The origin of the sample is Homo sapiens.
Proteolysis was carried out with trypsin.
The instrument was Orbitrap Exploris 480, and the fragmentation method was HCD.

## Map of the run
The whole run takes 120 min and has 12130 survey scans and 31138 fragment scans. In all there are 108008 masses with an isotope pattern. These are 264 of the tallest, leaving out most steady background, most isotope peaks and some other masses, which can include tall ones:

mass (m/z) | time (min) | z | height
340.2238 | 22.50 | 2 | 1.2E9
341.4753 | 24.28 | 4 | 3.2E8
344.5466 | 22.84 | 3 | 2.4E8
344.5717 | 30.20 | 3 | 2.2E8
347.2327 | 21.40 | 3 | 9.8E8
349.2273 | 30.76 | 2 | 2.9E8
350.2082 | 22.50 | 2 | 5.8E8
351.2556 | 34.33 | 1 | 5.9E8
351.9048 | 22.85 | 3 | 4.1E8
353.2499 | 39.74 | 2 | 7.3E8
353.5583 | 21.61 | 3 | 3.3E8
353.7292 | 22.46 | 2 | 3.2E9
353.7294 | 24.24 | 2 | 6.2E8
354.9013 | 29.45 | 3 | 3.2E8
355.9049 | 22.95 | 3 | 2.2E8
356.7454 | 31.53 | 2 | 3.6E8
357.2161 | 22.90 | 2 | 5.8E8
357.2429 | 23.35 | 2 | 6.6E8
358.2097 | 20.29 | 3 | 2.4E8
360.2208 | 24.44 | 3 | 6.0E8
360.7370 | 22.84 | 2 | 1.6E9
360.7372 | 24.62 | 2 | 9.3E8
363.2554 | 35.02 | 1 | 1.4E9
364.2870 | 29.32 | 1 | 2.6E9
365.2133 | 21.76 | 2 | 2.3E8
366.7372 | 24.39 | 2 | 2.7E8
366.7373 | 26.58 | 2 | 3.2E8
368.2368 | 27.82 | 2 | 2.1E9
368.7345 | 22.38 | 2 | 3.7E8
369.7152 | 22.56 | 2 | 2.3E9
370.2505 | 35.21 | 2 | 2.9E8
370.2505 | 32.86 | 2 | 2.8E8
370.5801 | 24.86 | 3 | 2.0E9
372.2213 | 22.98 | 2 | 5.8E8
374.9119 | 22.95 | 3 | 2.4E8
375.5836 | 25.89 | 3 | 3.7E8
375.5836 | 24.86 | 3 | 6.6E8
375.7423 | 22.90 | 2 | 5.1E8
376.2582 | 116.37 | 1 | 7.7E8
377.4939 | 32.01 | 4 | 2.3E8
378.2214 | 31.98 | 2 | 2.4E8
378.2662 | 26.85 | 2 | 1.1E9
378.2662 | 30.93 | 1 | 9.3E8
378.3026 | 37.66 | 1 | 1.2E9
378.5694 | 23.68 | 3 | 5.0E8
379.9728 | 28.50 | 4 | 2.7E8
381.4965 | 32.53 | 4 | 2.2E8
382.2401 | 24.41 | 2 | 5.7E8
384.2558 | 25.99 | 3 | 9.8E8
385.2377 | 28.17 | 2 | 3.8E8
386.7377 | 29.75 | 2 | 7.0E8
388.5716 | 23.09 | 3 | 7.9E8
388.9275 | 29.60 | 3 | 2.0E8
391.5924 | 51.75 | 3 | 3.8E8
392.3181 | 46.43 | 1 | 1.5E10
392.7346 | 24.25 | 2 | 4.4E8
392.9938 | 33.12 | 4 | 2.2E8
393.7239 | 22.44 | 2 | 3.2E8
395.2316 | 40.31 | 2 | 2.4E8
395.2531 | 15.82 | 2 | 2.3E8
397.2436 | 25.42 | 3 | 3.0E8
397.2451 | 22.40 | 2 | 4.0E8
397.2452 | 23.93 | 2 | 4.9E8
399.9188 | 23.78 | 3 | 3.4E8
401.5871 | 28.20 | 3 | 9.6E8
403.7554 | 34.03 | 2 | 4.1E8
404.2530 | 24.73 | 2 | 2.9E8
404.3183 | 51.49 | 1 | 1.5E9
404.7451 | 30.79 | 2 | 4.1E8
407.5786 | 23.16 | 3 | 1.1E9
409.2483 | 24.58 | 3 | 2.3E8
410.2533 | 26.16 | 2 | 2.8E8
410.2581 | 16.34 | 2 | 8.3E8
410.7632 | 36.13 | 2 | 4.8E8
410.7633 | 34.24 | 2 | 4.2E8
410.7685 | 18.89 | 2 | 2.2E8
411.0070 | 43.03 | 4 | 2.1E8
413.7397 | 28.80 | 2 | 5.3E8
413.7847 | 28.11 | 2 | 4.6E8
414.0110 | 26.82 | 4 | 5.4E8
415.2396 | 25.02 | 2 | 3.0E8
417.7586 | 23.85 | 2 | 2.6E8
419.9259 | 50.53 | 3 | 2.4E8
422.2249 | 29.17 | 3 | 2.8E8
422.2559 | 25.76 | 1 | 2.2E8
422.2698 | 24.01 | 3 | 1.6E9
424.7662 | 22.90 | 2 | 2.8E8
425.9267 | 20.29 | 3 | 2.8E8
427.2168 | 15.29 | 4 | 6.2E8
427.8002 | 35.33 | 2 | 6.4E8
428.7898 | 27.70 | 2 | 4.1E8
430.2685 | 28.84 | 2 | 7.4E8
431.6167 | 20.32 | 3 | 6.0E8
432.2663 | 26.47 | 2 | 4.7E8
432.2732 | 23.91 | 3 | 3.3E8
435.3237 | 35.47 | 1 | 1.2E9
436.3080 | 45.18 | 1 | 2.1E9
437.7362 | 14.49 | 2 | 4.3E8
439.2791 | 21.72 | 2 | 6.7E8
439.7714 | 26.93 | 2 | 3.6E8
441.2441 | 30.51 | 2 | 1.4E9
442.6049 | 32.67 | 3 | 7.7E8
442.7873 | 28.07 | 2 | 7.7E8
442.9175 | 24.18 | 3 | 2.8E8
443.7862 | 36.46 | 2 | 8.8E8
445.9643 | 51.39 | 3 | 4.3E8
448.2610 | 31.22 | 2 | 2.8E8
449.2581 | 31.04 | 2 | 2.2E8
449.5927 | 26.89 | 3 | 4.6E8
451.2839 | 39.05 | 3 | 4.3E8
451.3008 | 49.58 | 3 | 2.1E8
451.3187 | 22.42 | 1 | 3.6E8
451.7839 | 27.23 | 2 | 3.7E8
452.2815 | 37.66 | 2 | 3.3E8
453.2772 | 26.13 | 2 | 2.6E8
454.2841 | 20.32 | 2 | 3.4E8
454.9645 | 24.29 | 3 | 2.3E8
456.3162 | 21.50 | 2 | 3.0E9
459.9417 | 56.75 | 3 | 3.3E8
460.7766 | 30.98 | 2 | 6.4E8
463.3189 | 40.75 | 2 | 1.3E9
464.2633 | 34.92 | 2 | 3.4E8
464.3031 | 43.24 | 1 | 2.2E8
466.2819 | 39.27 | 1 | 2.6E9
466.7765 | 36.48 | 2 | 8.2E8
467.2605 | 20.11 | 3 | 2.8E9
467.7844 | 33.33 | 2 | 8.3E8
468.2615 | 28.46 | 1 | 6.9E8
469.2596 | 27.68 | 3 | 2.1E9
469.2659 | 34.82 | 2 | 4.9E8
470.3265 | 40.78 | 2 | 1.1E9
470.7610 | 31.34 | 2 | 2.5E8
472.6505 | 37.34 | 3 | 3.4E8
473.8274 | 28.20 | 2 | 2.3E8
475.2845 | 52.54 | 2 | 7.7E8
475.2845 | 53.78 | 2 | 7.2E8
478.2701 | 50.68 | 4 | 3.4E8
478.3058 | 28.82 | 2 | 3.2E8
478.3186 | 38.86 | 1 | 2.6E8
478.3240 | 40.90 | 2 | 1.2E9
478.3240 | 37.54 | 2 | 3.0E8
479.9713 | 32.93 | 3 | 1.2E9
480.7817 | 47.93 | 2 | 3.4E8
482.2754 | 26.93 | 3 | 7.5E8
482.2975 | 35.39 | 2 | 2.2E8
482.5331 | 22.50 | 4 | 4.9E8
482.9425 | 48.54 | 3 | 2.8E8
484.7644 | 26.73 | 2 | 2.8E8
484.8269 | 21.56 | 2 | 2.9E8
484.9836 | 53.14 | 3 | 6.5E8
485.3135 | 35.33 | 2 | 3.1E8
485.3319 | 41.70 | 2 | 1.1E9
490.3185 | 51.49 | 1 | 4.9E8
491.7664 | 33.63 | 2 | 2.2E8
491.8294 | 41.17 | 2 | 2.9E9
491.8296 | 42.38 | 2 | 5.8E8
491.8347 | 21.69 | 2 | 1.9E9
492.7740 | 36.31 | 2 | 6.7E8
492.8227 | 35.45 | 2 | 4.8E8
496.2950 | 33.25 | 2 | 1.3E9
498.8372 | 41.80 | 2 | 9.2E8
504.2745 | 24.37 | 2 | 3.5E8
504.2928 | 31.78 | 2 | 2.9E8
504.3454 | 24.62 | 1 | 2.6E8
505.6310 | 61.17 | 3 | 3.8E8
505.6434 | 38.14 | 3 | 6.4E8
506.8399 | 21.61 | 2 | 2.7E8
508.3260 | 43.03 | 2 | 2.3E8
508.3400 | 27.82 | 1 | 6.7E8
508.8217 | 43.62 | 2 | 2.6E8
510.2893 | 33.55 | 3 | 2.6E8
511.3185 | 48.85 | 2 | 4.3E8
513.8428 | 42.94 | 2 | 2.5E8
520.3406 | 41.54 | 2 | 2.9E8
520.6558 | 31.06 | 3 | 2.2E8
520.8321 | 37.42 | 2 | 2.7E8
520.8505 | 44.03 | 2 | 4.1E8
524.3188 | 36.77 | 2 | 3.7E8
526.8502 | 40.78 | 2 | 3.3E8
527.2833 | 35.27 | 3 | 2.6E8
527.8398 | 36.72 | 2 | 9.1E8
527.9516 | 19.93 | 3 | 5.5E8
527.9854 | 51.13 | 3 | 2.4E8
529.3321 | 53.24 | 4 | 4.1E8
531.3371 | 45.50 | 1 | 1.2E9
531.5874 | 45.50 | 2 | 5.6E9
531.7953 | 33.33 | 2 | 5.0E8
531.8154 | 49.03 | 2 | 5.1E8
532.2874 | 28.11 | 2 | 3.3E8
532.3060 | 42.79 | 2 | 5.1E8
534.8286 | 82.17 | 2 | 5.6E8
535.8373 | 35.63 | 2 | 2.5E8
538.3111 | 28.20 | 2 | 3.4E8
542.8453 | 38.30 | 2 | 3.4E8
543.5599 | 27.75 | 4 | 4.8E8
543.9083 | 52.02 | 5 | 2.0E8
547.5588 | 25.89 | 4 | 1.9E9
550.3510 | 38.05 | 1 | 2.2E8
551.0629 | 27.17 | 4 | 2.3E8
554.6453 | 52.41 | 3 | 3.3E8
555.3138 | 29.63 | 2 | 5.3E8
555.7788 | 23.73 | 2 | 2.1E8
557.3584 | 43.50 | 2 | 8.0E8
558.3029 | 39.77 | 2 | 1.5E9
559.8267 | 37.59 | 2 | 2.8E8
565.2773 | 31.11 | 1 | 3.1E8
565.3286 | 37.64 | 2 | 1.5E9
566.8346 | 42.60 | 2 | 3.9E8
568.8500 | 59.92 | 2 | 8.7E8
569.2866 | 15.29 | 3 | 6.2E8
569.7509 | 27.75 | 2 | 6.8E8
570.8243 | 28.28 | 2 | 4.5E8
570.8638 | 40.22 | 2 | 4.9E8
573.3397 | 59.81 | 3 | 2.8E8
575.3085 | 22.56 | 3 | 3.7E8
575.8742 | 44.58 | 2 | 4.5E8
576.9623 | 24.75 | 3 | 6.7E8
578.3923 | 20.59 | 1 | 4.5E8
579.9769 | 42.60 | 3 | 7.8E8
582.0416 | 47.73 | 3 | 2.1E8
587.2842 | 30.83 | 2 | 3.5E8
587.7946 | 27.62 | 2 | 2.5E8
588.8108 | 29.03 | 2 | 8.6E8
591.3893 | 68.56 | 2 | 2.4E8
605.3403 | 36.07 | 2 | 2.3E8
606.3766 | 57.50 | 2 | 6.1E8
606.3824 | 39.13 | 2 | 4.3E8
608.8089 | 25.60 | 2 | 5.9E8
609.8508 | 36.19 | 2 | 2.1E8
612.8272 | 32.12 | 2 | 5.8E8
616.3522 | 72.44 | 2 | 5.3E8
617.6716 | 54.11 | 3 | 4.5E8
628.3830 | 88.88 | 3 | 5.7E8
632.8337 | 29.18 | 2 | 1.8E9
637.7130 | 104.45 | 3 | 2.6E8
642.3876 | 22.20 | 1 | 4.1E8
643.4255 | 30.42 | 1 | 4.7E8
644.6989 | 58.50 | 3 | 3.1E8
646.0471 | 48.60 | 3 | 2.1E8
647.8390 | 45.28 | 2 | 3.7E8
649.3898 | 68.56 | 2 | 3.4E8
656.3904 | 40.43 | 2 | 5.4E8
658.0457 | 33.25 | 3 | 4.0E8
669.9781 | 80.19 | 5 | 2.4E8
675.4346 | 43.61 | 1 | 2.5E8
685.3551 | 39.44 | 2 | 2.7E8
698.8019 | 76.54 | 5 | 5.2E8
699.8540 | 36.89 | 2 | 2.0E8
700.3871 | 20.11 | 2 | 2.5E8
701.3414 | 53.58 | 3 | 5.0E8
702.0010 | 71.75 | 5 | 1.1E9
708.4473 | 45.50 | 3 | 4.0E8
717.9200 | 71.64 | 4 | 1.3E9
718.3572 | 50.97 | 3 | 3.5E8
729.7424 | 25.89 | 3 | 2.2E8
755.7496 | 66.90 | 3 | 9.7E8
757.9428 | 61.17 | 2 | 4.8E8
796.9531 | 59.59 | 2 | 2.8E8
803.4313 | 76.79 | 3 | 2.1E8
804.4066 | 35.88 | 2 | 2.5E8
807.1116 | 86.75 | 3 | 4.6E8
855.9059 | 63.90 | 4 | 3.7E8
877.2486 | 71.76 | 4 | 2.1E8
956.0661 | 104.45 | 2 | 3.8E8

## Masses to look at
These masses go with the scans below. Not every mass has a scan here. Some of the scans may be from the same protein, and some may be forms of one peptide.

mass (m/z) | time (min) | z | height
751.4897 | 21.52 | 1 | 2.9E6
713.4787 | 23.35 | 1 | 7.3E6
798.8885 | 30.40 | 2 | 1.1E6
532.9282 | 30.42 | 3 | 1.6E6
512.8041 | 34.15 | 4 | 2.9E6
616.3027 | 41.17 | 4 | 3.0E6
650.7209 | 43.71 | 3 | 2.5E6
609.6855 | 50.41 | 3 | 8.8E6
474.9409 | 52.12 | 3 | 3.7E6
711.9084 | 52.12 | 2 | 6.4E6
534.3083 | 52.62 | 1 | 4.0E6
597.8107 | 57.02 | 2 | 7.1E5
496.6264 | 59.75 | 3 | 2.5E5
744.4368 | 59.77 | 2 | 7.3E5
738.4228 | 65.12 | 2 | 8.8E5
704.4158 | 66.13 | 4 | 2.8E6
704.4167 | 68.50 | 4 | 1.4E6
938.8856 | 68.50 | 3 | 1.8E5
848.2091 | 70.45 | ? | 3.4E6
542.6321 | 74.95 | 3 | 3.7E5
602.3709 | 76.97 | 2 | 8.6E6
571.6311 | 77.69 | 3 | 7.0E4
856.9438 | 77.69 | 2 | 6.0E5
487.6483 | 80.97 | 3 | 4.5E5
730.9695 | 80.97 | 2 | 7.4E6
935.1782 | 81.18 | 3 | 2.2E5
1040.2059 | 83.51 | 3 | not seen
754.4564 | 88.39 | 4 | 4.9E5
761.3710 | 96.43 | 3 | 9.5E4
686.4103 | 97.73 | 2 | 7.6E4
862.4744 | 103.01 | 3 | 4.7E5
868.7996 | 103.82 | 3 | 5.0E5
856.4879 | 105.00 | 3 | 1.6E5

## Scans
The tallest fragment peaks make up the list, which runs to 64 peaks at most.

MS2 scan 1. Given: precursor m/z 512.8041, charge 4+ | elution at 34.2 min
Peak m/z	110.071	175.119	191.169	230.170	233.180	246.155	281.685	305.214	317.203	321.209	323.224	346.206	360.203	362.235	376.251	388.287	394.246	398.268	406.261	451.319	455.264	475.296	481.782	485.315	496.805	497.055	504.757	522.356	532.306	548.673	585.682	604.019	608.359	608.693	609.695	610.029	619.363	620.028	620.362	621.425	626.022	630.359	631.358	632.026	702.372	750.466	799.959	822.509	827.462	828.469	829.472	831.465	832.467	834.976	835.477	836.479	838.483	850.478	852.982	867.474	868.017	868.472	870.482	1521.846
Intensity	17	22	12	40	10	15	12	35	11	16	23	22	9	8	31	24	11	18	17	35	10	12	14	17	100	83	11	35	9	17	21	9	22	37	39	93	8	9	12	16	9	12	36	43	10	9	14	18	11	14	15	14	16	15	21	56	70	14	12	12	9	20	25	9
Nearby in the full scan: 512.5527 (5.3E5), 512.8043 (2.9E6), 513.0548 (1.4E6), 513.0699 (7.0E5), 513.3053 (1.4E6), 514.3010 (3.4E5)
Potential peptides:
- (tmtpro)-REEM(ox)K(tmtpro)EVAK(tmtpro)	strong
Fragment ions:
305.21,tag ion
360.20,b(3)++
451.32,y(1)
496.81,p-CH4SO++++
497.06,p-CH4SO++++ 13C
522.36,y(2)
621.43,y(3)
702.37,b(3)-NH3
750.47,y(4)

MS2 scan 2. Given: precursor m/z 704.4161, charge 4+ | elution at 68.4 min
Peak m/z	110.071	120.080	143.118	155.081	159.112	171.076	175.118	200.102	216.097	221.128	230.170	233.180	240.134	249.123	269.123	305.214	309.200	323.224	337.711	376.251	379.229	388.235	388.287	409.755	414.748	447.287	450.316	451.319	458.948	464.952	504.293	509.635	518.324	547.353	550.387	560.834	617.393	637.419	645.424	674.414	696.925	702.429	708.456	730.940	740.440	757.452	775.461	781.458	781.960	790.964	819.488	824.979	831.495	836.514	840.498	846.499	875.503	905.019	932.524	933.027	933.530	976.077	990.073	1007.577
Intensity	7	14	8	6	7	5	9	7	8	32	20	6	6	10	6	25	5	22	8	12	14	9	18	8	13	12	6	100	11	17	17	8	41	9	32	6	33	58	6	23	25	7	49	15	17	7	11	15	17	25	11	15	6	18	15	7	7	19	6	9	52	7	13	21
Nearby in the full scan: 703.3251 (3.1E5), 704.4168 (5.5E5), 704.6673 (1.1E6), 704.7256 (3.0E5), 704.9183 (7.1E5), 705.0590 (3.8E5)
Potential peptides:
- (tmtpro)-AAAVGTANK(tmtpro)STVEGIQASVK(tmtpro)	very strong
Fragment ions:
200.10,internal-QA
305.21,tag ion
376.25,b(1)
409.76,y(5)-H2O++
447.29,b(2)
451.32,y(1)
518.32,b(3)
547.35,internal-NK(tmtpro)
550.39,y(2)
617.39,b(4)
637.42,y(3)
674.41,b(5)
696.93,b(9)++
708.46,y(4)
740.44,b(10)++
757.45,b(6)-H2O
775.46,b(6)
781.96,b(11)-H2O++
790.96,b(11)++
819.49,y(5)-NH3
831.50,b(12)-H2O++
836.51,y(5)
840.50,b(12)++
846.50,b(7)
905.02,b(13)++
933.53,b(14)++
976.08,y(13)-H2O++
990.07,b(15)++

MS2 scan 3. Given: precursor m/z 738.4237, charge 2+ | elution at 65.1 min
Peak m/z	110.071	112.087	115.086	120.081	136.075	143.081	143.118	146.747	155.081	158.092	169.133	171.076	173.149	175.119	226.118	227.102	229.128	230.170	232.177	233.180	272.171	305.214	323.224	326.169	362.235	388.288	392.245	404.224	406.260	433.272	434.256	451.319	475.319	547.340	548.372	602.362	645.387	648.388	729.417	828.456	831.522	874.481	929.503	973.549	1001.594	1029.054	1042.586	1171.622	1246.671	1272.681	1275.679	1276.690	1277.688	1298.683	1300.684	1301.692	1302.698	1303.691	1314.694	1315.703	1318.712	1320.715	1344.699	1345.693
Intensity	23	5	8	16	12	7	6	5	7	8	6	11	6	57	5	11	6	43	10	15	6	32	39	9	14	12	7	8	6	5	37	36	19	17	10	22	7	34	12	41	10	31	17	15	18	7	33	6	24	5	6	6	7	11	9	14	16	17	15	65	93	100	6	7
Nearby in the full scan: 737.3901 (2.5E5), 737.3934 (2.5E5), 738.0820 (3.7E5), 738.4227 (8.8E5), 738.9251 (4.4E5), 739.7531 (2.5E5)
Potential peptides:
- (tmtpro)-ELTPQ(deam)VVSAAR	very strong
Fragment ions:
112.09,R-NH3 immonium
158.09,y(1)-NH3
175.12,y(1)
229.13,y(2)-NH3
305.21,tag ion
326.17,internal-PQ(deam)V
404.22,y(4)
406.26,a(1)
434.26,b(1)
547.34,b(2)
602.36,y(6)
648.39,b(3)
729.42,p-H2O++
828.46,y(8)
874.48,b(5)
929.50,y(9)
973.55,b(6)
1042.59,y(10)

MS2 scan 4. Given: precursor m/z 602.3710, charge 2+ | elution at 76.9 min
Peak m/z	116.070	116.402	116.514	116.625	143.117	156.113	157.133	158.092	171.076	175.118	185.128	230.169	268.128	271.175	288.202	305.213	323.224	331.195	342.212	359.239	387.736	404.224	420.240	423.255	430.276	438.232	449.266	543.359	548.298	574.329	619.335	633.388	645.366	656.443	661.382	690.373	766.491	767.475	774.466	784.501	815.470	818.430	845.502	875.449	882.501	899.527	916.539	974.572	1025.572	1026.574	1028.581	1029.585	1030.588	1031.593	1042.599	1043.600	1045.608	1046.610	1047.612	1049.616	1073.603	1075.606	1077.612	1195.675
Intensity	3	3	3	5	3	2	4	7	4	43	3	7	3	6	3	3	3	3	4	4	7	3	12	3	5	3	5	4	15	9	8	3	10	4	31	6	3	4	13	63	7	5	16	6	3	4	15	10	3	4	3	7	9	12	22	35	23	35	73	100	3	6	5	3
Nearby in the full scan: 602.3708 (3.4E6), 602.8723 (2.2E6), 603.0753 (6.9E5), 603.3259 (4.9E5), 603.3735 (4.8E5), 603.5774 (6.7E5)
Potential peptides:
- (tmtpro)-DQLLAAIR	very strong
Fragment ions:
158.09,y(1)-NH3
175.12,y(1)
271.18,y(2)-NH3
288.20,y(2)
305.21,tag ion
342.21,y(3)-NH3
359.24,y(3)
420.24,b(1)
430.28,y(4)
543.36,y(5)
548.30,b(2)
633.39,a(3)
656.44,y(6)
661.38,b(3)
767.48,y(7)-NH3
774.47,b(4)
784.50,y(7)
845.50,b(5)
916.54,b(6)

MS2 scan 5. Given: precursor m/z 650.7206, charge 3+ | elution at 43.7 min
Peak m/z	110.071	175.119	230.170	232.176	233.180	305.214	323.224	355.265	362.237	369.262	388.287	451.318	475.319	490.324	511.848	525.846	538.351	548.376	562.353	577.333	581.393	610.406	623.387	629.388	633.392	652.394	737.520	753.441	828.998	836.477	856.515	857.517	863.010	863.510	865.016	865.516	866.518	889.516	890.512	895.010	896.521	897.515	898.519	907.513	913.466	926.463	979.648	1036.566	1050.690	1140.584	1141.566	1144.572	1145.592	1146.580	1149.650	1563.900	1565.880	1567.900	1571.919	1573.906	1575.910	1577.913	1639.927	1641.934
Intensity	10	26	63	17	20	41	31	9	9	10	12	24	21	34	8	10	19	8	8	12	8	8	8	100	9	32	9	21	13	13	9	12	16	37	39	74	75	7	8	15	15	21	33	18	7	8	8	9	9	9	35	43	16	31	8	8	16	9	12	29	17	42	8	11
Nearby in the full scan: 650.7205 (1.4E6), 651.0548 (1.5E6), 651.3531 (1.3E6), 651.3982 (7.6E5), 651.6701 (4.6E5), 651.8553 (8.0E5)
Potential peptides:
- (tmtpro)-K(tmtpro)LEAM(ox)TNSK(tmtpro)	strong
Fragment ions:
305.21,tag ion
369.26,b(1)++
451.32,y(1)
490.32,b(3)++
525.85,b(4)++
538.35,y(2)
629.39,p-CH4SO+++
652.39,y(3)
737.52,b(1)
753.44,y(4)
836.48,y(5)-CH4SO
907.51,y(6)-CH4SO
979.65,b(3)
1036.57,y(7)-CH4SO
1050.69,b(4)
1149.65,y(8)-CH4SO

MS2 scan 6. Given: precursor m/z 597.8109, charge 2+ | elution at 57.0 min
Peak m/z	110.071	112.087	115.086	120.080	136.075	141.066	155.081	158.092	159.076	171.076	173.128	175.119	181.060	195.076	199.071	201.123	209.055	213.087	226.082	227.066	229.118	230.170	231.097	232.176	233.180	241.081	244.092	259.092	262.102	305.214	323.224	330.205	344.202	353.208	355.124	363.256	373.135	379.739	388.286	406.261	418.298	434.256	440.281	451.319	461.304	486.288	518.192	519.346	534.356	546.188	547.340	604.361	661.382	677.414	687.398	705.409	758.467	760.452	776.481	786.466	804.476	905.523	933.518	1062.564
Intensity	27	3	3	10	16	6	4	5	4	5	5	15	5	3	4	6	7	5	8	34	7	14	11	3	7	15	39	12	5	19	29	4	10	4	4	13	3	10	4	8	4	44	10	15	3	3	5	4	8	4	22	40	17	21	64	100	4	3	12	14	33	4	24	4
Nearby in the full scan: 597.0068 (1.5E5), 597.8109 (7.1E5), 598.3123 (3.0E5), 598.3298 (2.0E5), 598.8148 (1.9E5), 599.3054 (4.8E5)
Potential peptides:
- (tmtpro)-ELGTVEEN	very strong
Fragment ions:
141.07,internal-GT-H2O
159.08,internal-GT
173.13,internal-TV-CO
201.12,internal-TV
229.12,internal-VE
231.10,internal-EE-CO
241.08,internal-EE-H2O
244.09,y(2)-H2O
259.09,internal-EE
262.10,y(2)
305.21,tag ion
373.14,y(3)-H2O
406.26,a(1)
434.26,b(1)
519.35,a(2)
547.34,b(2)
604.36,b(3)
677.41,a(4)
687.40,b(4)-H2O
705.41,b(4)
776.48,a(5)
786.47,b(5)-H2O
804.48,b(5)
905.52,a(6)
933.52,b(6)
1062.56,b(7)

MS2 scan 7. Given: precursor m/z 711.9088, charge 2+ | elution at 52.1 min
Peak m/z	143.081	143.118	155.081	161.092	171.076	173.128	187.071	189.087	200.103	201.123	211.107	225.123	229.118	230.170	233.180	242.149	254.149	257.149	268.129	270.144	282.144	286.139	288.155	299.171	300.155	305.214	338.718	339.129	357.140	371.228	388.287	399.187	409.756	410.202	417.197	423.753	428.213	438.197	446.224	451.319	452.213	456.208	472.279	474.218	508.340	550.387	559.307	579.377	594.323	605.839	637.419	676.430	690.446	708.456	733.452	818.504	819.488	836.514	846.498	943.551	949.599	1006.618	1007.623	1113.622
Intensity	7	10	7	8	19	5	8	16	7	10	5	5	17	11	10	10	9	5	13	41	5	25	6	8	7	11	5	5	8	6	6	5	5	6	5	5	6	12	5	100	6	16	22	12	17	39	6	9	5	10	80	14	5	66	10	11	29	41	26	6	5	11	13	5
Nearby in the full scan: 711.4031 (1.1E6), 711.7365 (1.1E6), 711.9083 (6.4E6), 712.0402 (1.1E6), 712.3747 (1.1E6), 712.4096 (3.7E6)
Relative to scan 2, this peptide measures about 1391.83 Da lighter. The peaks in common include scan 2's y(1), y(2), y(3), y(4) and y(5).
Potential peptides:
- STVEGIQASVK(tmtpro)	very strong
Fragment ions:
161.09,a(2)
171.08,b(2)-H2O
173.13,internal-TV-CO
187.07,internal-EG
189.09,b(2)
200.10,internal-QA
201.12,internal-TV
211.11,internal-VE-H2O
229.12,internal-VE
242.15,internal-IQ
268.13,internal-VEG-H2O
270.14,b(3)-H2O
282.14,internal-EGI-H2O
286.14,internal-VEG
288.16,b(3)
299.17,internal-GIQ
300.16,internal-EGI
305.21,tag ion
399.19,b(4)-H2O
409.76,y(5)-H2O++
417.20,b(4)
428.21,internal-EGIQ
446.22,a(5)
451.32,y(1)
456.21,b(5)-H2O
474.22,b(5)
550.39,y(2)
637.42,y(3)
690.45,y(4)-H2O
708.46,y(4)
818.50,y(5)-H2O
819.49,y(5)-NH3
836.51,y(5)
949.60,y(6)
1006.62,y(7)
1007.62,y(7) 13C

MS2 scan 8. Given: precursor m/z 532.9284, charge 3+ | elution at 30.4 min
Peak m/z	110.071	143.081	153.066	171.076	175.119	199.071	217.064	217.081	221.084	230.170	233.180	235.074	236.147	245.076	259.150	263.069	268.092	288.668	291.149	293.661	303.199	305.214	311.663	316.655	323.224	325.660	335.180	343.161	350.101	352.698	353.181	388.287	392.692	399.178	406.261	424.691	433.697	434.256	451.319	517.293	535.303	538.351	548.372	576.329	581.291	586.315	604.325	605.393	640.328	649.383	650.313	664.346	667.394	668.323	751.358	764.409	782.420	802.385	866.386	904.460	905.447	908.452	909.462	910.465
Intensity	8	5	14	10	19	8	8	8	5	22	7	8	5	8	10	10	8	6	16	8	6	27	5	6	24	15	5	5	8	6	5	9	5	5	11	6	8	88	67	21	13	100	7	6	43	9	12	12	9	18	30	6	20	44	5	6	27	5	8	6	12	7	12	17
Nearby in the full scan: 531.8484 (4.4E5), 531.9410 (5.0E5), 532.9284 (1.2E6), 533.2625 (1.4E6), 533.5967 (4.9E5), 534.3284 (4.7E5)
Potential peptides:
- (tmtpro)-EM(ox)SM(ox)DESK(tmtpro)	very strong
Fragment ions:
199.07,internal-ES-H2O
217.06,internal-M(ox)S-H2O
217.08,internal-ES
235.07,internal-M(ox)S
245.08,internal-DE
263.07,internal-M(ox)D
305.21,tag ion
350.10,internal-SM(ox)D
406.26,a(1)
434.26,b(1)
451.32,y(1)
517.29,b(2)-CH4SO
538.35,y(2)
581.29,b(2)
604.33,b(3)-CH4SO
640.33,a(3)
649.38,y(3)-H2O
650.31,b(3)-H2O
667.39,y(3)
668.32,b(3)
751.36,b(4)-CH4SO
764.41,y(4)-H2O
782.42,y(4)
866.39,b(5)-CH4SO

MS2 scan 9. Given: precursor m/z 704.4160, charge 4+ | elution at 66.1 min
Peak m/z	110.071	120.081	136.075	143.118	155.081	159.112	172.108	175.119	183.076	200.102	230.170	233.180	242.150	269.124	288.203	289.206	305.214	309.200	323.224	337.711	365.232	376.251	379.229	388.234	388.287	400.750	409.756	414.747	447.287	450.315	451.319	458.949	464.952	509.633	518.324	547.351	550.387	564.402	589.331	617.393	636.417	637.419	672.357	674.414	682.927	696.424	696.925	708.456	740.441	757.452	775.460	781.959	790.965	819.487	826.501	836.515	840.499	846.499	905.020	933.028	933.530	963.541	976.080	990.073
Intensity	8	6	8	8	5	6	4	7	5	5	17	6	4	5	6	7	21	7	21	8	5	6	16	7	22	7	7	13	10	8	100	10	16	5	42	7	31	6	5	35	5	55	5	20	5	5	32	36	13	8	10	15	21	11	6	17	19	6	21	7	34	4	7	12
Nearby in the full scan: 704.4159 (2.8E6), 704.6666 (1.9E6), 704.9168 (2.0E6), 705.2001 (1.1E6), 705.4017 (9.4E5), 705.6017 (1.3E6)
The same precursor as scan 2, but 2 min earlier. The peaks in common include that scan's b(13)++, b(14)++, b(15)++, y(1), y(2), y(3), y(4) and y(5).
Potential peptides:
- (tmtpro)-AAAVGTANK(tmtpro)STVEGIQASVK(tmtpro)	very strong
Fragment ions:
172.11,internal-QA-CO
200.10,internal-QA
242.15,internal-IQ
305.21,tag ion
376.25,b(1)
409.76,y(5)-H2O++
447.29,b(2)
451.32,y(1)
518.32,b(3)
547.35,internal-NK(tmtpro)
550.39,y(2)
617.39,b(4)
637.42,y(3)
674.41,b(5)
696.93,b(9)++
708.46,y(4)
740.44,b(10)++
757.45,b(6)-H2O
775.46,b(6)
781.96,b(11)-H2O++
790.97,b(11)++
819.49,y(5)-NH3
836.52,y(5)
840.50,b(12)++
846.50,b(7)
905.02,b(13)++
933.53,b(14)++
976.08,y(13)-H2O++
990.07,b(15)++

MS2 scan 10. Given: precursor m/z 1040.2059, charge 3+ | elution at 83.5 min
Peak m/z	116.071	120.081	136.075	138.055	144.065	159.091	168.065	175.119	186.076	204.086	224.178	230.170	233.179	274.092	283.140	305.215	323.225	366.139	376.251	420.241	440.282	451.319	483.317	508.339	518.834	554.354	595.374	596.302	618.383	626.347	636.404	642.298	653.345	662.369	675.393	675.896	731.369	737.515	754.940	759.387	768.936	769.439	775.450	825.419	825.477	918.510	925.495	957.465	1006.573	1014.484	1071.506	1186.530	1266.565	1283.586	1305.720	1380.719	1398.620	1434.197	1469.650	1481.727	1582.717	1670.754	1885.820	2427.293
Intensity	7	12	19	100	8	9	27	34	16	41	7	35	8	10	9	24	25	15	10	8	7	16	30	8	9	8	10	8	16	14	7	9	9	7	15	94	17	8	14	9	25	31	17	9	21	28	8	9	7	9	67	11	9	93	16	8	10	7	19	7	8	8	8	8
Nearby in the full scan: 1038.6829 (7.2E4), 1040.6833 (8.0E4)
Potential peptides:
- (tmtpro)-K(tmtpro)IDAAQN(deam)WLADPN(deam)GGPEGEEQIR	strong
Fragment ions:
159.09,W immonium
175.12,y(1)
305.22,tag ion
483.32,b(3)++
518.83,b(4)++
554.35,b(5)++
618.38,b(6)++
642.30,y(12)++
675.90,b(7)++
731.37,y(6)
737.52,b(1)
768.94,b(8)++
769.44,b(8)++ 13C
825.48,b(9)++
918.51,b(11)++
957.47,y(8)
1014.48,y(9)
1071.51,y(10)
1186.53,y(11)
1266.57,y(12)-NH3
1283.59,y(12)
1398.62,y(13)
1469.65,y(14)

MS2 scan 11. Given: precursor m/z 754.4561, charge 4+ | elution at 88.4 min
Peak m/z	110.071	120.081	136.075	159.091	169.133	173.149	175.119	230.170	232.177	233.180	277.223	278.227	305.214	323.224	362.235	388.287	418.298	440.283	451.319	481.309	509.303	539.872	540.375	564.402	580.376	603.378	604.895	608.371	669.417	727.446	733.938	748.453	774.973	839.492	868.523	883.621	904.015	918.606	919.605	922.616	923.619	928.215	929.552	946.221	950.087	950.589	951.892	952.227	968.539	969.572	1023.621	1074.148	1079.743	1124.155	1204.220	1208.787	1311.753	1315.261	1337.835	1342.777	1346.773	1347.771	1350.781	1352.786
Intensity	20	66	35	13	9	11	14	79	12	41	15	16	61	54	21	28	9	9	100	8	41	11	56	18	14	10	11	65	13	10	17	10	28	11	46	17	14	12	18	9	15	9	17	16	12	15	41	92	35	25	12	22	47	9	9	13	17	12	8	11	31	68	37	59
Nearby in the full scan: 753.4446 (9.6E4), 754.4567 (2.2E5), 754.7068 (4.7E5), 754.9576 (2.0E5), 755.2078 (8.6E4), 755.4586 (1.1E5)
Potential peptides:
- (tmtpro)-GFVFITFK(tmtpro)EEEPVK(tmtpro)K(tmtpro)	very strong
Fragment ions:
120.08,F immonium
305.21,tag ion
362.24,b(1)
451.32,y(1)
481.31,a(2)
509.30,b(2)
540.38,y(4)++
580.38,a(3)
604.90,y(5)++
608.37,b(3)
669.42,y(6)++
733.94,y(7)++
774.97,b(8)++
839.49,b(9)++
868.52,b(5)
883.62,y(2)
904.02,b(10)++
950.09,y(8)++
950.59,y(8)++ 13C
968.54,b(11)++
969.57,b(6)
1023.62,y(9)++
1074.15,y(10)++
1079.74,y(4)
1204.22,y(12)++
1208.79,y(5)
1337.84,y(6)

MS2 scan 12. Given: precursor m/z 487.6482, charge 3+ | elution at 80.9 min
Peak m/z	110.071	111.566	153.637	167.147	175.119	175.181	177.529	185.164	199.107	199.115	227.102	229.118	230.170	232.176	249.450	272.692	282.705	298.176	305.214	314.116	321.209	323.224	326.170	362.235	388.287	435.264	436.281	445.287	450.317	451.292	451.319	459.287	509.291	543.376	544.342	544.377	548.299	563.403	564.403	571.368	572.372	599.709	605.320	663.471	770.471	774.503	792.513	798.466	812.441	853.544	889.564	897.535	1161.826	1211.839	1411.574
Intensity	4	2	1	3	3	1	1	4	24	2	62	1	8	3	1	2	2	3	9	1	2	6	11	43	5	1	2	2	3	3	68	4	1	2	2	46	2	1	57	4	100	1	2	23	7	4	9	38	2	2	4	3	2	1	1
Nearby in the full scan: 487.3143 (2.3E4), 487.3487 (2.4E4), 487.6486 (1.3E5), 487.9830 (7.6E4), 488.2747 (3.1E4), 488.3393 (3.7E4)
Potential peptides:
- (tmtpro)-GPIPEVLK(tmtpro)	very strong
Fragment ions:
199.11,internal-PE-CO
227.10,internal-PE
229.12,internal-EV
282.71,y(2)++
305.21,tag ion
326.17,internal-PEV
362.24,b(1)
436.28,y(5)-H2O++
445.29,y(5)++
451.32,y(1)
459.29,b(2)
544.38,a(3)
564.40,y(2)
572.37,b(3)
663.47,y(3)
770.47,a(5)
774.50,y(4)-H2O
792.51,y(4)
798.47,b(5)
889.56,y(5)
897.54,b(6)

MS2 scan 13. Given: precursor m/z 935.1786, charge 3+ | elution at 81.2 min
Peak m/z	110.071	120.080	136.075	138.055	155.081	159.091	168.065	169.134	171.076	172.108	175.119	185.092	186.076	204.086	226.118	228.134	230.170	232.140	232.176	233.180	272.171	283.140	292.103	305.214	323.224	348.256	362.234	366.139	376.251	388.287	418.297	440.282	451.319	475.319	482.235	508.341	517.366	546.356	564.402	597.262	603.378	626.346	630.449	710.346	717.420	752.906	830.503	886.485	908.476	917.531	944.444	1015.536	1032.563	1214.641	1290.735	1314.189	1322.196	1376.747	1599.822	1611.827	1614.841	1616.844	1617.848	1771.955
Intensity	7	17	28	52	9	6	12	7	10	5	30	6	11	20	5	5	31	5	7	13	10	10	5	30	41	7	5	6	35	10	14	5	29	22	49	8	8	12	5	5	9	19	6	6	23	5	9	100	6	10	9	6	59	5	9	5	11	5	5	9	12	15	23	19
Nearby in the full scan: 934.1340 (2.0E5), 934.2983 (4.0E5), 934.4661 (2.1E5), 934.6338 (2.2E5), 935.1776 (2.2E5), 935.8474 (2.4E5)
Potential peptides:
- (tmtpro)-AVAGNISDPGLQK(tmtpro)SFLDSGYR	very strong
Fragment ions:
120.08,F immonium
136.08,Y immonium
155.08,internal-PG
175.12,y(1)
228.13,internal-NI
305.21,tag ion
348.26,a(1)
376.25,b(1)
475.32,b(2)
482.24,y(4)
546.36,b(3)
597.26,y(5)
603.38,b(4)
710.35,y(6)
717.42,b(5)
752.91,y(10)++
830.50,b(6)
886.49,y(13)++
917.53,b(7)
944.44,y(8)
1015.54,b(8)-NH3
1032.56,b(8)
1214.64,y(20)++
1376.75,y(9)
1771.96,y(13)

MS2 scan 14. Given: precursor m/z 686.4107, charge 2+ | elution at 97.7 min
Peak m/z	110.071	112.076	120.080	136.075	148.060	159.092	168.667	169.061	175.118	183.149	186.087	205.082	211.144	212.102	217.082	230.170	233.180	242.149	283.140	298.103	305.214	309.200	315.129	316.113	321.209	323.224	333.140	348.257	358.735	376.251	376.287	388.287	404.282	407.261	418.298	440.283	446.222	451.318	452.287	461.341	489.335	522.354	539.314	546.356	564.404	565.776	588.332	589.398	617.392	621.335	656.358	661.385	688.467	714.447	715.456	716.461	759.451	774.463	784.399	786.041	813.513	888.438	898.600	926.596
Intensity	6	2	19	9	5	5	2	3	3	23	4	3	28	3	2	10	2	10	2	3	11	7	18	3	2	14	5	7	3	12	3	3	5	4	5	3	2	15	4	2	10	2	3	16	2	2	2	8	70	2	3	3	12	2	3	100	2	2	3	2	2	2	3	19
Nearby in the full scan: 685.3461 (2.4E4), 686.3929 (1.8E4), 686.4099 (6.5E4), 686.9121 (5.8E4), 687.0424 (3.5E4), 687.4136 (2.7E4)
Potential peptides:
- (tmtpro)-AIGAVPLIQGE	very strong
Fragment ions:
148.06,y(1)
183.15,internal-PL-CO
186.09,internal-QG
205.08,y(2)
211.14,internal-PL
242.15,internal-IQ
305.21,tag ion
315.13,y(3)-H2O
316.11,y(3)-NH3
333.14,y(3)
348.26,a(1)
376.25,b(1)
446.22,y(4)
452.29,internal-PLIQ
461.34,a(2)
489.34,b(2)
546.36,b(3)
589.40,a(4)
617.39,b(4)
656.36,y(6)
688.47,a(5)
716.46,b(5)
813.51,b(6)
898.60,a(7)
926.60,b(7)

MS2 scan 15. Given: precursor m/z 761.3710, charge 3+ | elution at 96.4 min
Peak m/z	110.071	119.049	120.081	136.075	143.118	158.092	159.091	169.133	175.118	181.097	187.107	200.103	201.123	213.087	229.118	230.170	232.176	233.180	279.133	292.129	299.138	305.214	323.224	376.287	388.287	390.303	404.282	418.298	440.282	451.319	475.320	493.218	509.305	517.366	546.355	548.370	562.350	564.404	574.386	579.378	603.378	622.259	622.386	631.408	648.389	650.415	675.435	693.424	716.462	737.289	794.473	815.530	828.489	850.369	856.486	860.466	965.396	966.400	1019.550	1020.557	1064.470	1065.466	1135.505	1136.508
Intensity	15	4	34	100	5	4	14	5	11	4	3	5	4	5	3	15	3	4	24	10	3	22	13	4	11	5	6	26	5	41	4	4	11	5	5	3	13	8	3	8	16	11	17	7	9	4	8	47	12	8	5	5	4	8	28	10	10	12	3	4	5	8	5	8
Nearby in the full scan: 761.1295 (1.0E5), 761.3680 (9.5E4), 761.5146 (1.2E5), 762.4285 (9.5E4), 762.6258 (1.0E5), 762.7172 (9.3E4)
Potential peptides:
- (tmtpro)-GFLAYYQAVDLDEC(cam)ASR	very strong
Fragment ions:
120.08,F immonium
136.08,Y immonium
158.09,y(1)-NH3
175.12,y(1)
200.10,internal-QA
201.12,internal-DL-CO
229.12,internal-DL
292.13,internal-YQ
305.21,tag ion
493.22,y(4)
509.31,b(2)
622.26,y(5)
622.39,b(3)
693.42,b(4)
737.29,y(6)
828.49,a(5)
850.37,y(7)
856.49,b(5)
965.40,y(8)
1019.55,b(6)
1020.56,b(6) 13C
1064.47,y(9)
1135.51,y(10)

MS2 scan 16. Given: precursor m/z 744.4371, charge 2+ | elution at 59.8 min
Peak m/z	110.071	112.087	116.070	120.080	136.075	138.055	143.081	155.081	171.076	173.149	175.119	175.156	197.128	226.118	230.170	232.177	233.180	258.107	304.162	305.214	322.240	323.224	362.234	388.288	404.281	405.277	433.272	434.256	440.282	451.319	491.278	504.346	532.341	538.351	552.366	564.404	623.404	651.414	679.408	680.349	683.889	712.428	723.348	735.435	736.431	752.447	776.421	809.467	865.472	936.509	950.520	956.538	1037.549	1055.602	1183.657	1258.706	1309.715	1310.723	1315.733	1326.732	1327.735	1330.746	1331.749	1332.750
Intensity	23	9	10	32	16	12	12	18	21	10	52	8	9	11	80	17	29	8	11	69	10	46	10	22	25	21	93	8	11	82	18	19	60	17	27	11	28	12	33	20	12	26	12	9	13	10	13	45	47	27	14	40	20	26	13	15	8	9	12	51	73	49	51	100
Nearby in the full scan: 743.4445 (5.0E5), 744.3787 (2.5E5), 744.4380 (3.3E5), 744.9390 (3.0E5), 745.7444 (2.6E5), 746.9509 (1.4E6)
Potential peptides:
- (tmtpro)-QVFGEATK(tmtpro)	very strong
Fragment ions:
120.08,F immonium
258.11,internal-GEA
305.21,tag ion
405.28,a(1)
433.27,b(1)
451.32,y(1)
504.35,a(2)
532.34,b(2)
552.37,y(2)
623.40,y(3)
651.41,a(3)
679.41,b(3)
735.44,p-H2O++
736.43,b(4)
752.45,y(4)
809.47,y(5)
865.47,b(5)
936.51,b(6)
956.54,y(6)
1037.55,b(7)
1055.60,y(7)

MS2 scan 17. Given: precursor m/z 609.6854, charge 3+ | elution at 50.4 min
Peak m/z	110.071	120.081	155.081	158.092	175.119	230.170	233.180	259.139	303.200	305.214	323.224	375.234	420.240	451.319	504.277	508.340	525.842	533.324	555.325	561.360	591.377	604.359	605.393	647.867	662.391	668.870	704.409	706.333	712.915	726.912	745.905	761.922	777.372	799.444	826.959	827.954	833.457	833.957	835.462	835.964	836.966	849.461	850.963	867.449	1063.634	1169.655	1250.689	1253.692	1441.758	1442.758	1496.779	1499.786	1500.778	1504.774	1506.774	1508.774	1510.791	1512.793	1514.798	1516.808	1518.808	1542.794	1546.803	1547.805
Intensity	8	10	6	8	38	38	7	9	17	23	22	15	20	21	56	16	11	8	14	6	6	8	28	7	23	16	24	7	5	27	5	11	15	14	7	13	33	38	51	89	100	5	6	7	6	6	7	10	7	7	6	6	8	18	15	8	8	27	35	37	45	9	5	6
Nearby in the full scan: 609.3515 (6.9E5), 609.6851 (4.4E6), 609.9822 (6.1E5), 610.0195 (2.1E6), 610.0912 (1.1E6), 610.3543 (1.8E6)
Potential peptides: none found

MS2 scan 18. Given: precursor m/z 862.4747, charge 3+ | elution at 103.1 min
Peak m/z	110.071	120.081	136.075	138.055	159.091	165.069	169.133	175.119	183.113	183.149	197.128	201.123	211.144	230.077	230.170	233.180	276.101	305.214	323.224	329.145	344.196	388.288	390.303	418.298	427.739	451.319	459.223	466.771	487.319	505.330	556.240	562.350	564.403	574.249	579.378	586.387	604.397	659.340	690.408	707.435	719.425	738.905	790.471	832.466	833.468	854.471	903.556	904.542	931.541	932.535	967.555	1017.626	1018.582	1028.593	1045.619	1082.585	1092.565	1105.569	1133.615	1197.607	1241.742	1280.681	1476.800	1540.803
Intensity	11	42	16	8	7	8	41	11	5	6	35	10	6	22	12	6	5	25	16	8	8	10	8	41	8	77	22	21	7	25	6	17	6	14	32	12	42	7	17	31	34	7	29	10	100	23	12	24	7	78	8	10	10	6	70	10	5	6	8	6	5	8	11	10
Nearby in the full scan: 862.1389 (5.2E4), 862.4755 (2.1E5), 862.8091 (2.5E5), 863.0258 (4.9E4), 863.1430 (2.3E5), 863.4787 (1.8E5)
Potential peptides:
- (tmtpro)-ISVN(deam)NVLPVFDN(deam)LM(ox)QQK(tmtpro)	very strong
Fragment ions:
120.08,F immonium
169.13,internal-PV-CO
183.15,internal-LP-CO
197.13,internal-PV
211.14,internal-LP
230.08,internal-N(deam)N
276.10,internal-M(ox)Q
305.21,tag ion
329.15,internal-VN(deam)N
344.20,internal-PVF
390.30,a(1)
418.30,b(1)
427.74,y(4)++
451.32,y(1)
459.22,internal-PVFD
487.32,b(2)-H2O
505.33,b(2)
562.35,y(2)-NH3
574.25,internal-PVFDN(deam)
579.38,y(2)
586.39,b(3)-H2O
604.40,b(3)
690.41,y(3)-NH3
707.44,y(3)
719.43,b(4)
790.47,y(4)-CH4SO
833.47,b(5)
854.47,y(4)
903.56,y(5)-CH4SO
904.54,a(6)
932.54,b(6)
967.56,y(5)
1017.63,a(7)
1018.58,y(6)-CH4SO
1028.59,b(7)-NH3
1045.62,b(7)
1082.59,y(6)
1133.62,y(7)-CH4SO
1197.61,y(7)
1241.74,b(9)
1280.68,y(8)-CH4SO
1476.80,y(10)-CH4SO
1540.80,y(10)

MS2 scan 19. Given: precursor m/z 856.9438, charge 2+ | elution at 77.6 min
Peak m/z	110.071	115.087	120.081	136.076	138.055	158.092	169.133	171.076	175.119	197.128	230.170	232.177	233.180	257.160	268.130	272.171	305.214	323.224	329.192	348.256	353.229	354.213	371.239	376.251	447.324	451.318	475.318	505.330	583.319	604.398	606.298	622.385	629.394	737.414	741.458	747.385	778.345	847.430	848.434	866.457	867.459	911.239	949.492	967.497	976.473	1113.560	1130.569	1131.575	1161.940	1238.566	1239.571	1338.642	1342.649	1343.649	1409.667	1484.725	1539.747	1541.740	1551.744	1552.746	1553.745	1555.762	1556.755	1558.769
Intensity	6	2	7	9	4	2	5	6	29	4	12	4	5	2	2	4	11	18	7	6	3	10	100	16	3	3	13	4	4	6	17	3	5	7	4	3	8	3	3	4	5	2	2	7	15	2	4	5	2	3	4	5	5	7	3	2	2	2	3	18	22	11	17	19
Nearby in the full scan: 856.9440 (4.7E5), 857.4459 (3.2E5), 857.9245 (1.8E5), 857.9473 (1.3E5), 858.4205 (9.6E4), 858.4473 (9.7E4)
Potential peptides:
- (tmtpro)-AVFDETYPDPVR	very strong
Fragment ions:
120.08,F immonium
136.08,Y immonium
158.09,y(1)-NH3
169.13,internal-PV-CO
175.12,y(1)
197.13,internal-PV
257.16,y(2)-NH3
305.21,tag ion
348.26,a(1)
353.23,y(3)-H2O
354.21,y(3)-NH3
371.24,y(3)
376.25,b(1)
447.32,a(2)
475.32,b(2)
583.32,y(5)
622.39,b(3)
737.41,b(4)
847.43,y(7)
848.43,p-NH3++
866.46,b(5)
949.49,b(6)-H2O
967.50,b(6)
976.47,y(8)
1130.57,b(7)
1131.58,b(7) 13C
1238.57,y(10)
1239.57,y(10) 13C
1342.65,b(9)
1343.65,b(9) 13C

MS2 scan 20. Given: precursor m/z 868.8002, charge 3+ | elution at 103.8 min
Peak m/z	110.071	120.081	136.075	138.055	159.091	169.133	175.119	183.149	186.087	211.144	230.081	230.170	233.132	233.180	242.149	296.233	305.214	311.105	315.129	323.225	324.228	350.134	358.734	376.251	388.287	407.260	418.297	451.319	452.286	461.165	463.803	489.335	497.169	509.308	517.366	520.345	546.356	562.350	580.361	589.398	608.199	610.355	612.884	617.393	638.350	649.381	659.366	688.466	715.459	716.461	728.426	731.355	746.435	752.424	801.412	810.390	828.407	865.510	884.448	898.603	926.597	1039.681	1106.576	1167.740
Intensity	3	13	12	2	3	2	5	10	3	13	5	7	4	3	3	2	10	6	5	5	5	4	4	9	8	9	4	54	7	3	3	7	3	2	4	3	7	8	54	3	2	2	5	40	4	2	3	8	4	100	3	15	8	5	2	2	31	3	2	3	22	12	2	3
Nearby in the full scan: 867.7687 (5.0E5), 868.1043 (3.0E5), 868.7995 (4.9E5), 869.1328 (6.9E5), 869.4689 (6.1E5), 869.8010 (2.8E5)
Compared with scan 14, this peptide measures about 1232.57 Da heavier. Shared peaks include scan 14's b(1), b(2), b(3), b(4), b(5) and b(7).
Potential peptides:
- (tmtpro)-AIGAVPLIQGEYM(ox)IPC(triox)EK(tmtpro)	strong
Fragment ions:
136.08,Y immonium
183.15,internal-PL-CO
186.09,internal-QG
211.14,internal-PL
242.15,internal-IQ
305.21,tag ion
311.11,internal-YM(ox)
315.13,internal-QGE
324.23,internal-PLI
350.13,internal-GEY
376.25,b(1)
451.32,y(1)
452.29,internal-PLIQ
489.34,b(2)
497.17,internal-GEYM(ox)
509.31,internal-PLIQG
546.36,b(3)
562.35,y(2)-H2O
580.36,y(2)
589.40,a(4)
617.39,b(4)
638.35,internal-PLIQGE
688.47,a(5)
716.46,b(5)
731.36,y(3)
810.39,y(4)-H2O
828.41,y(4)
898.60,a(7)
926.60,b(7)
1039.68,b(8)
1167.74,b(9)

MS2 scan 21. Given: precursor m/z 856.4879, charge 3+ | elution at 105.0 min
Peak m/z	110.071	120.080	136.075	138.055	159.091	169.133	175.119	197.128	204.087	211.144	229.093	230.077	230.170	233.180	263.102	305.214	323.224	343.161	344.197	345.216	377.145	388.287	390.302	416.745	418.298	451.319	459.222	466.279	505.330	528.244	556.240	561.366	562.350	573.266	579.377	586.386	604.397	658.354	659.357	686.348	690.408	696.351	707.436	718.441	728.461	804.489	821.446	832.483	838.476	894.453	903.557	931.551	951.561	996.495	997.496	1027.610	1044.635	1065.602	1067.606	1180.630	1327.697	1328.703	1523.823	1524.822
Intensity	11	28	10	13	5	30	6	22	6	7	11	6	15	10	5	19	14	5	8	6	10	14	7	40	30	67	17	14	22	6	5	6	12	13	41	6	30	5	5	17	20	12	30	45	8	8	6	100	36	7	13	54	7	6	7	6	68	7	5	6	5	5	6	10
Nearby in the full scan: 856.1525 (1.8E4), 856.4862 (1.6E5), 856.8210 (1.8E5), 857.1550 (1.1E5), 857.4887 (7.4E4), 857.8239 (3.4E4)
Against scan 18, the neutral mass is about 17.96 Da lighter. Shared peaks include scan 18's b(1), b(2), b(3), y(1), y(2) and y(3).
Potential peptides:
- (tmtpro)-ISVNNVLPVFDNLMQQK(tmtpro)	very strong
Fragment ions:
120.08,F immonium
169.13,internal-PV-CO
197.13,internal-PV
211.14,internal-LP
229.09,internal-NN
230.08,internal-DN
263.10,internal-FD
305.21,tag ion
343.16,internal-DNL
344.20,internal-PVF
377.15,internal-FDN
390.30,a(1)
418.30,b(1)
451.32,y(1)
459.22,internal-PVFD
505.33,b(2)
561.37,y(2)-H2O
562.35,y(2)-NH3
573.27,internal-PVFDN
579.38,y(2)
586.39,b(3)-H2O
604.40,b(3)
686.35,internal-PVFDNL
690.41,y(3)-NH3
707.44,y(3)
718.44,b(4)
804.49,a(5)
821.45,y(4)-NH3
832.48,b(5)
838.48,y(4)
903.56,a(6)
931.55,b(6)
951.56,y(5)
1027.61,b(7)-NH3
1044.64,b(7)
1065.60,y(6)
1180.63,y(7)
1327.70,y(8)
1328.70,y(8) 13C
1523.82,y(10)
1524.82,y(10) 13C

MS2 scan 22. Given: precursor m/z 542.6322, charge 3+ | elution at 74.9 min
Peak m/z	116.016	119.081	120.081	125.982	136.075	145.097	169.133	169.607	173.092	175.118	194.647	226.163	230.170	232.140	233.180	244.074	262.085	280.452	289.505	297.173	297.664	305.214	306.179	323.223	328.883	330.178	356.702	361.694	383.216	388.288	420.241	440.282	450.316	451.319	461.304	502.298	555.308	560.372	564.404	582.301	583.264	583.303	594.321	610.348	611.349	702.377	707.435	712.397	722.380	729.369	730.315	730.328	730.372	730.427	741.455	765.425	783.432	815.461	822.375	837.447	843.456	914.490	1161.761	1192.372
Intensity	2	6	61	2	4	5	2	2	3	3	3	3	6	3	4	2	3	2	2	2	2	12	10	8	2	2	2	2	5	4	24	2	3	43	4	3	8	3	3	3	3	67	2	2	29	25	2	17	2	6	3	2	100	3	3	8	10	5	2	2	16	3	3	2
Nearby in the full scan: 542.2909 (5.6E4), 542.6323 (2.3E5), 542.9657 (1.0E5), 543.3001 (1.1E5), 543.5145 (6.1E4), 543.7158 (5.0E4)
Potential peptides:
- (tmtpro)-DYFIATC(cam)K(tmtpro)	very strong
Fragment ions:
120.08,F immonium
136.08,Y immonium
145.10,internal-AT-CO
173.09,internal-AT
226.16,y(1)++
244.07,internal-TC(cam)-H2O
262.09,internal-TC(cam)
297.66,y(2)-NH3++
305.21,tag ion
306.18,y(2)++
356.70,y(3)++
383.22,y(4)-H2O++
420.24,b(1)
451.32,y(1)
555.31,a(2)
583.30,b(2)
594.32,y(2)-NH3
611.35,y(2)
702.38,a(3)
712.40,y(3)
730.37,b(3)
765.43,y(4)-H2O
783.43,y(4)
815.46,a(4)
843.46,b(4)
914.49,b(5)

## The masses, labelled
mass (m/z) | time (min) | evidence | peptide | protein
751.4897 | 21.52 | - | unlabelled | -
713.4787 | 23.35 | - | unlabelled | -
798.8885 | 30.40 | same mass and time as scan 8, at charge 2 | (tmtpro)-EM(ox)SM(ox)DESK(tmtpro) | LMOD1
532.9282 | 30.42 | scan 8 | (tmtpro)-EM(ox)SM(ox)DESK(tmtpro) | LMOD1
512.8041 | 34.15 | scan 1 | (tmtpro)-REEM(ox)K(tmtpro)EVAK(tmtpro) | LMOD1
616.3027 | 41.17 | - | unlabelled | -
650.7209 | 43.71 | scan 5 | (tmtpro)-K(tmtpro)LEAM(ox)TNSK(tmtpro) | VCL
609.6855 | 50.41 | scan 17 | unlabelled | -
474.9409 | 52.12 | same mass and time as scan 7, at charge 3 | STVEGIQASVK(tmtpro) | VCL
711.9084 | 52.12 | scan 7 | STVEGIQASVK(tmtpro) | VCL
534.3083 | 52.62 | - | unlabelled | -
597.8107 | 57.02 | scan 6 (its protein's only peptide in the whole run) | (tmtpro)-ELGTVEEN | RFTN1 (rests on one peptide)
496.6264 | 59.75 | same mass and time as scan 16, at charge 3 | (tmtpro)-QVFGEATK(tmtpro) | CTSD
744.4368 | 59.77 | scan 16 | (tmtpro)-QVFGEATK(tmtpro) | CTSD
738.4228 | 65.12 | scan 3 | (tmtpro)-ELTPQ(deam)VVSAAR | VCL
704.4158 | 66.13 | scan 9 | (tmtpro)-AAAVGTANK(tmtpro)STVEGIQASVK(tmtpro) | VCL
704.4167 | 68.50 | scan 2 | (tmtpro)-AAAVGTANK(tmtpro)STVEGIQASVK(tmtpro) | VCL
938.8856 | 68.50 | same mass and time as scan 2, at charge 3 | (tmtpro)-AAAVGTANK(tmtpro)STVEGIQASVK(tmtpro) | VCL
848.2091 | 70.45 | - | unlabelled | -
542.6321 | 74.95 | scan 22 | (tmtpro)-DYFIATC(cam)K(tmtpro) | C1R
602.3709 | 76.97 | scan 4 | (tmtpro)-DQLLAAIR | LMOD1
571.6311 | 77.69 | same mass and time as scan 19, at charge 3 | (tmtpro)-AVFDETYPDPVR | AARS1
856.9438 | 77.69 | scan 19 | (tmtpro)-AVFDETYPDPVR | AARS1
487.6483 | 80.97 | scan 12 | (tmtpro)-GPIPEVLK(tmtpro) | CTSD
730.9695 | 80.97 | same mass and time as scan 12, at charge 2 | (tmtpro)-GPIPEVLK(tmtpro) | CTSD
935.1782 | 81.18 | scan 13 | (tmtpro)-AVAGNISDPGLQK(tmtpro)SFLDSGYR | VCL
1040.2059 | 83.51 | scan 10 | (tmtpro)-K(tmtpro)IDAAQN(deam)WLADPN(deam)GGPEGEEQIR | VCL
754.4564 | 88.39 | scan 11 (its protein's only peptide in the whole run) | (tmtpro)-GFVFITFK(tmtpro)EEEPVK(tmtpro)K(tmtpro) | HNRNPAB (or a close relative) (rests on one peptide)
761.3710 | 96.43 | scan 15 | (tmtpro)-GFLAYYQAVDLDEC(cam)ASR | C1R
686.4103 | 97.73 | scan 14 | (tmtpro)-AIGAVPLIQGE | CTSD
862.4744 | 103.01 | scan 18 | (tmtpro)-ISVN(deam)NVLPVFDN(deam)LM(ox)QQK(tmtpro) | CTSD
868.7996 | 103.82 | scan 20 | (tmtpro)-AIGAVPLIQGEYM(ox)IPC(triox)EK(tmtpro) | CTSD
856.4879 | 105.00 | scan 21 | (tmtpro)-ISVNNVLPVFDNLMQQK(tmtpro) | CTSD

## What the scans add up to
- Scans 1, 4 and 8: 3 peptides of Leiomodin-1 (LMOD1, P29536). These scans cover residues 83-90, 208-216 and 576-583 of its 600 residues.
- Scans 2, 3, 5, 7, 9, 10 and 13: 6 peptides of Vinculin (VCL, P18206). These scans cover residues 373-381, 387-409, 647-666, 670-680 and 803-823 of its 1134 residues.
- Scans 12, 14, 16, 18, 20 and 21: 5 peptides of Cathepsin D (CTSD, P07339). These scans cover residues 65-72, 177-184, 206-222 and 314-331 of its 412 residues.
- Scans 15 and 22: 2 peptides of Complement C1r subcomponent (C1R, P00736). These scans cover residues 133-149 and 332-339 of its 705 residues.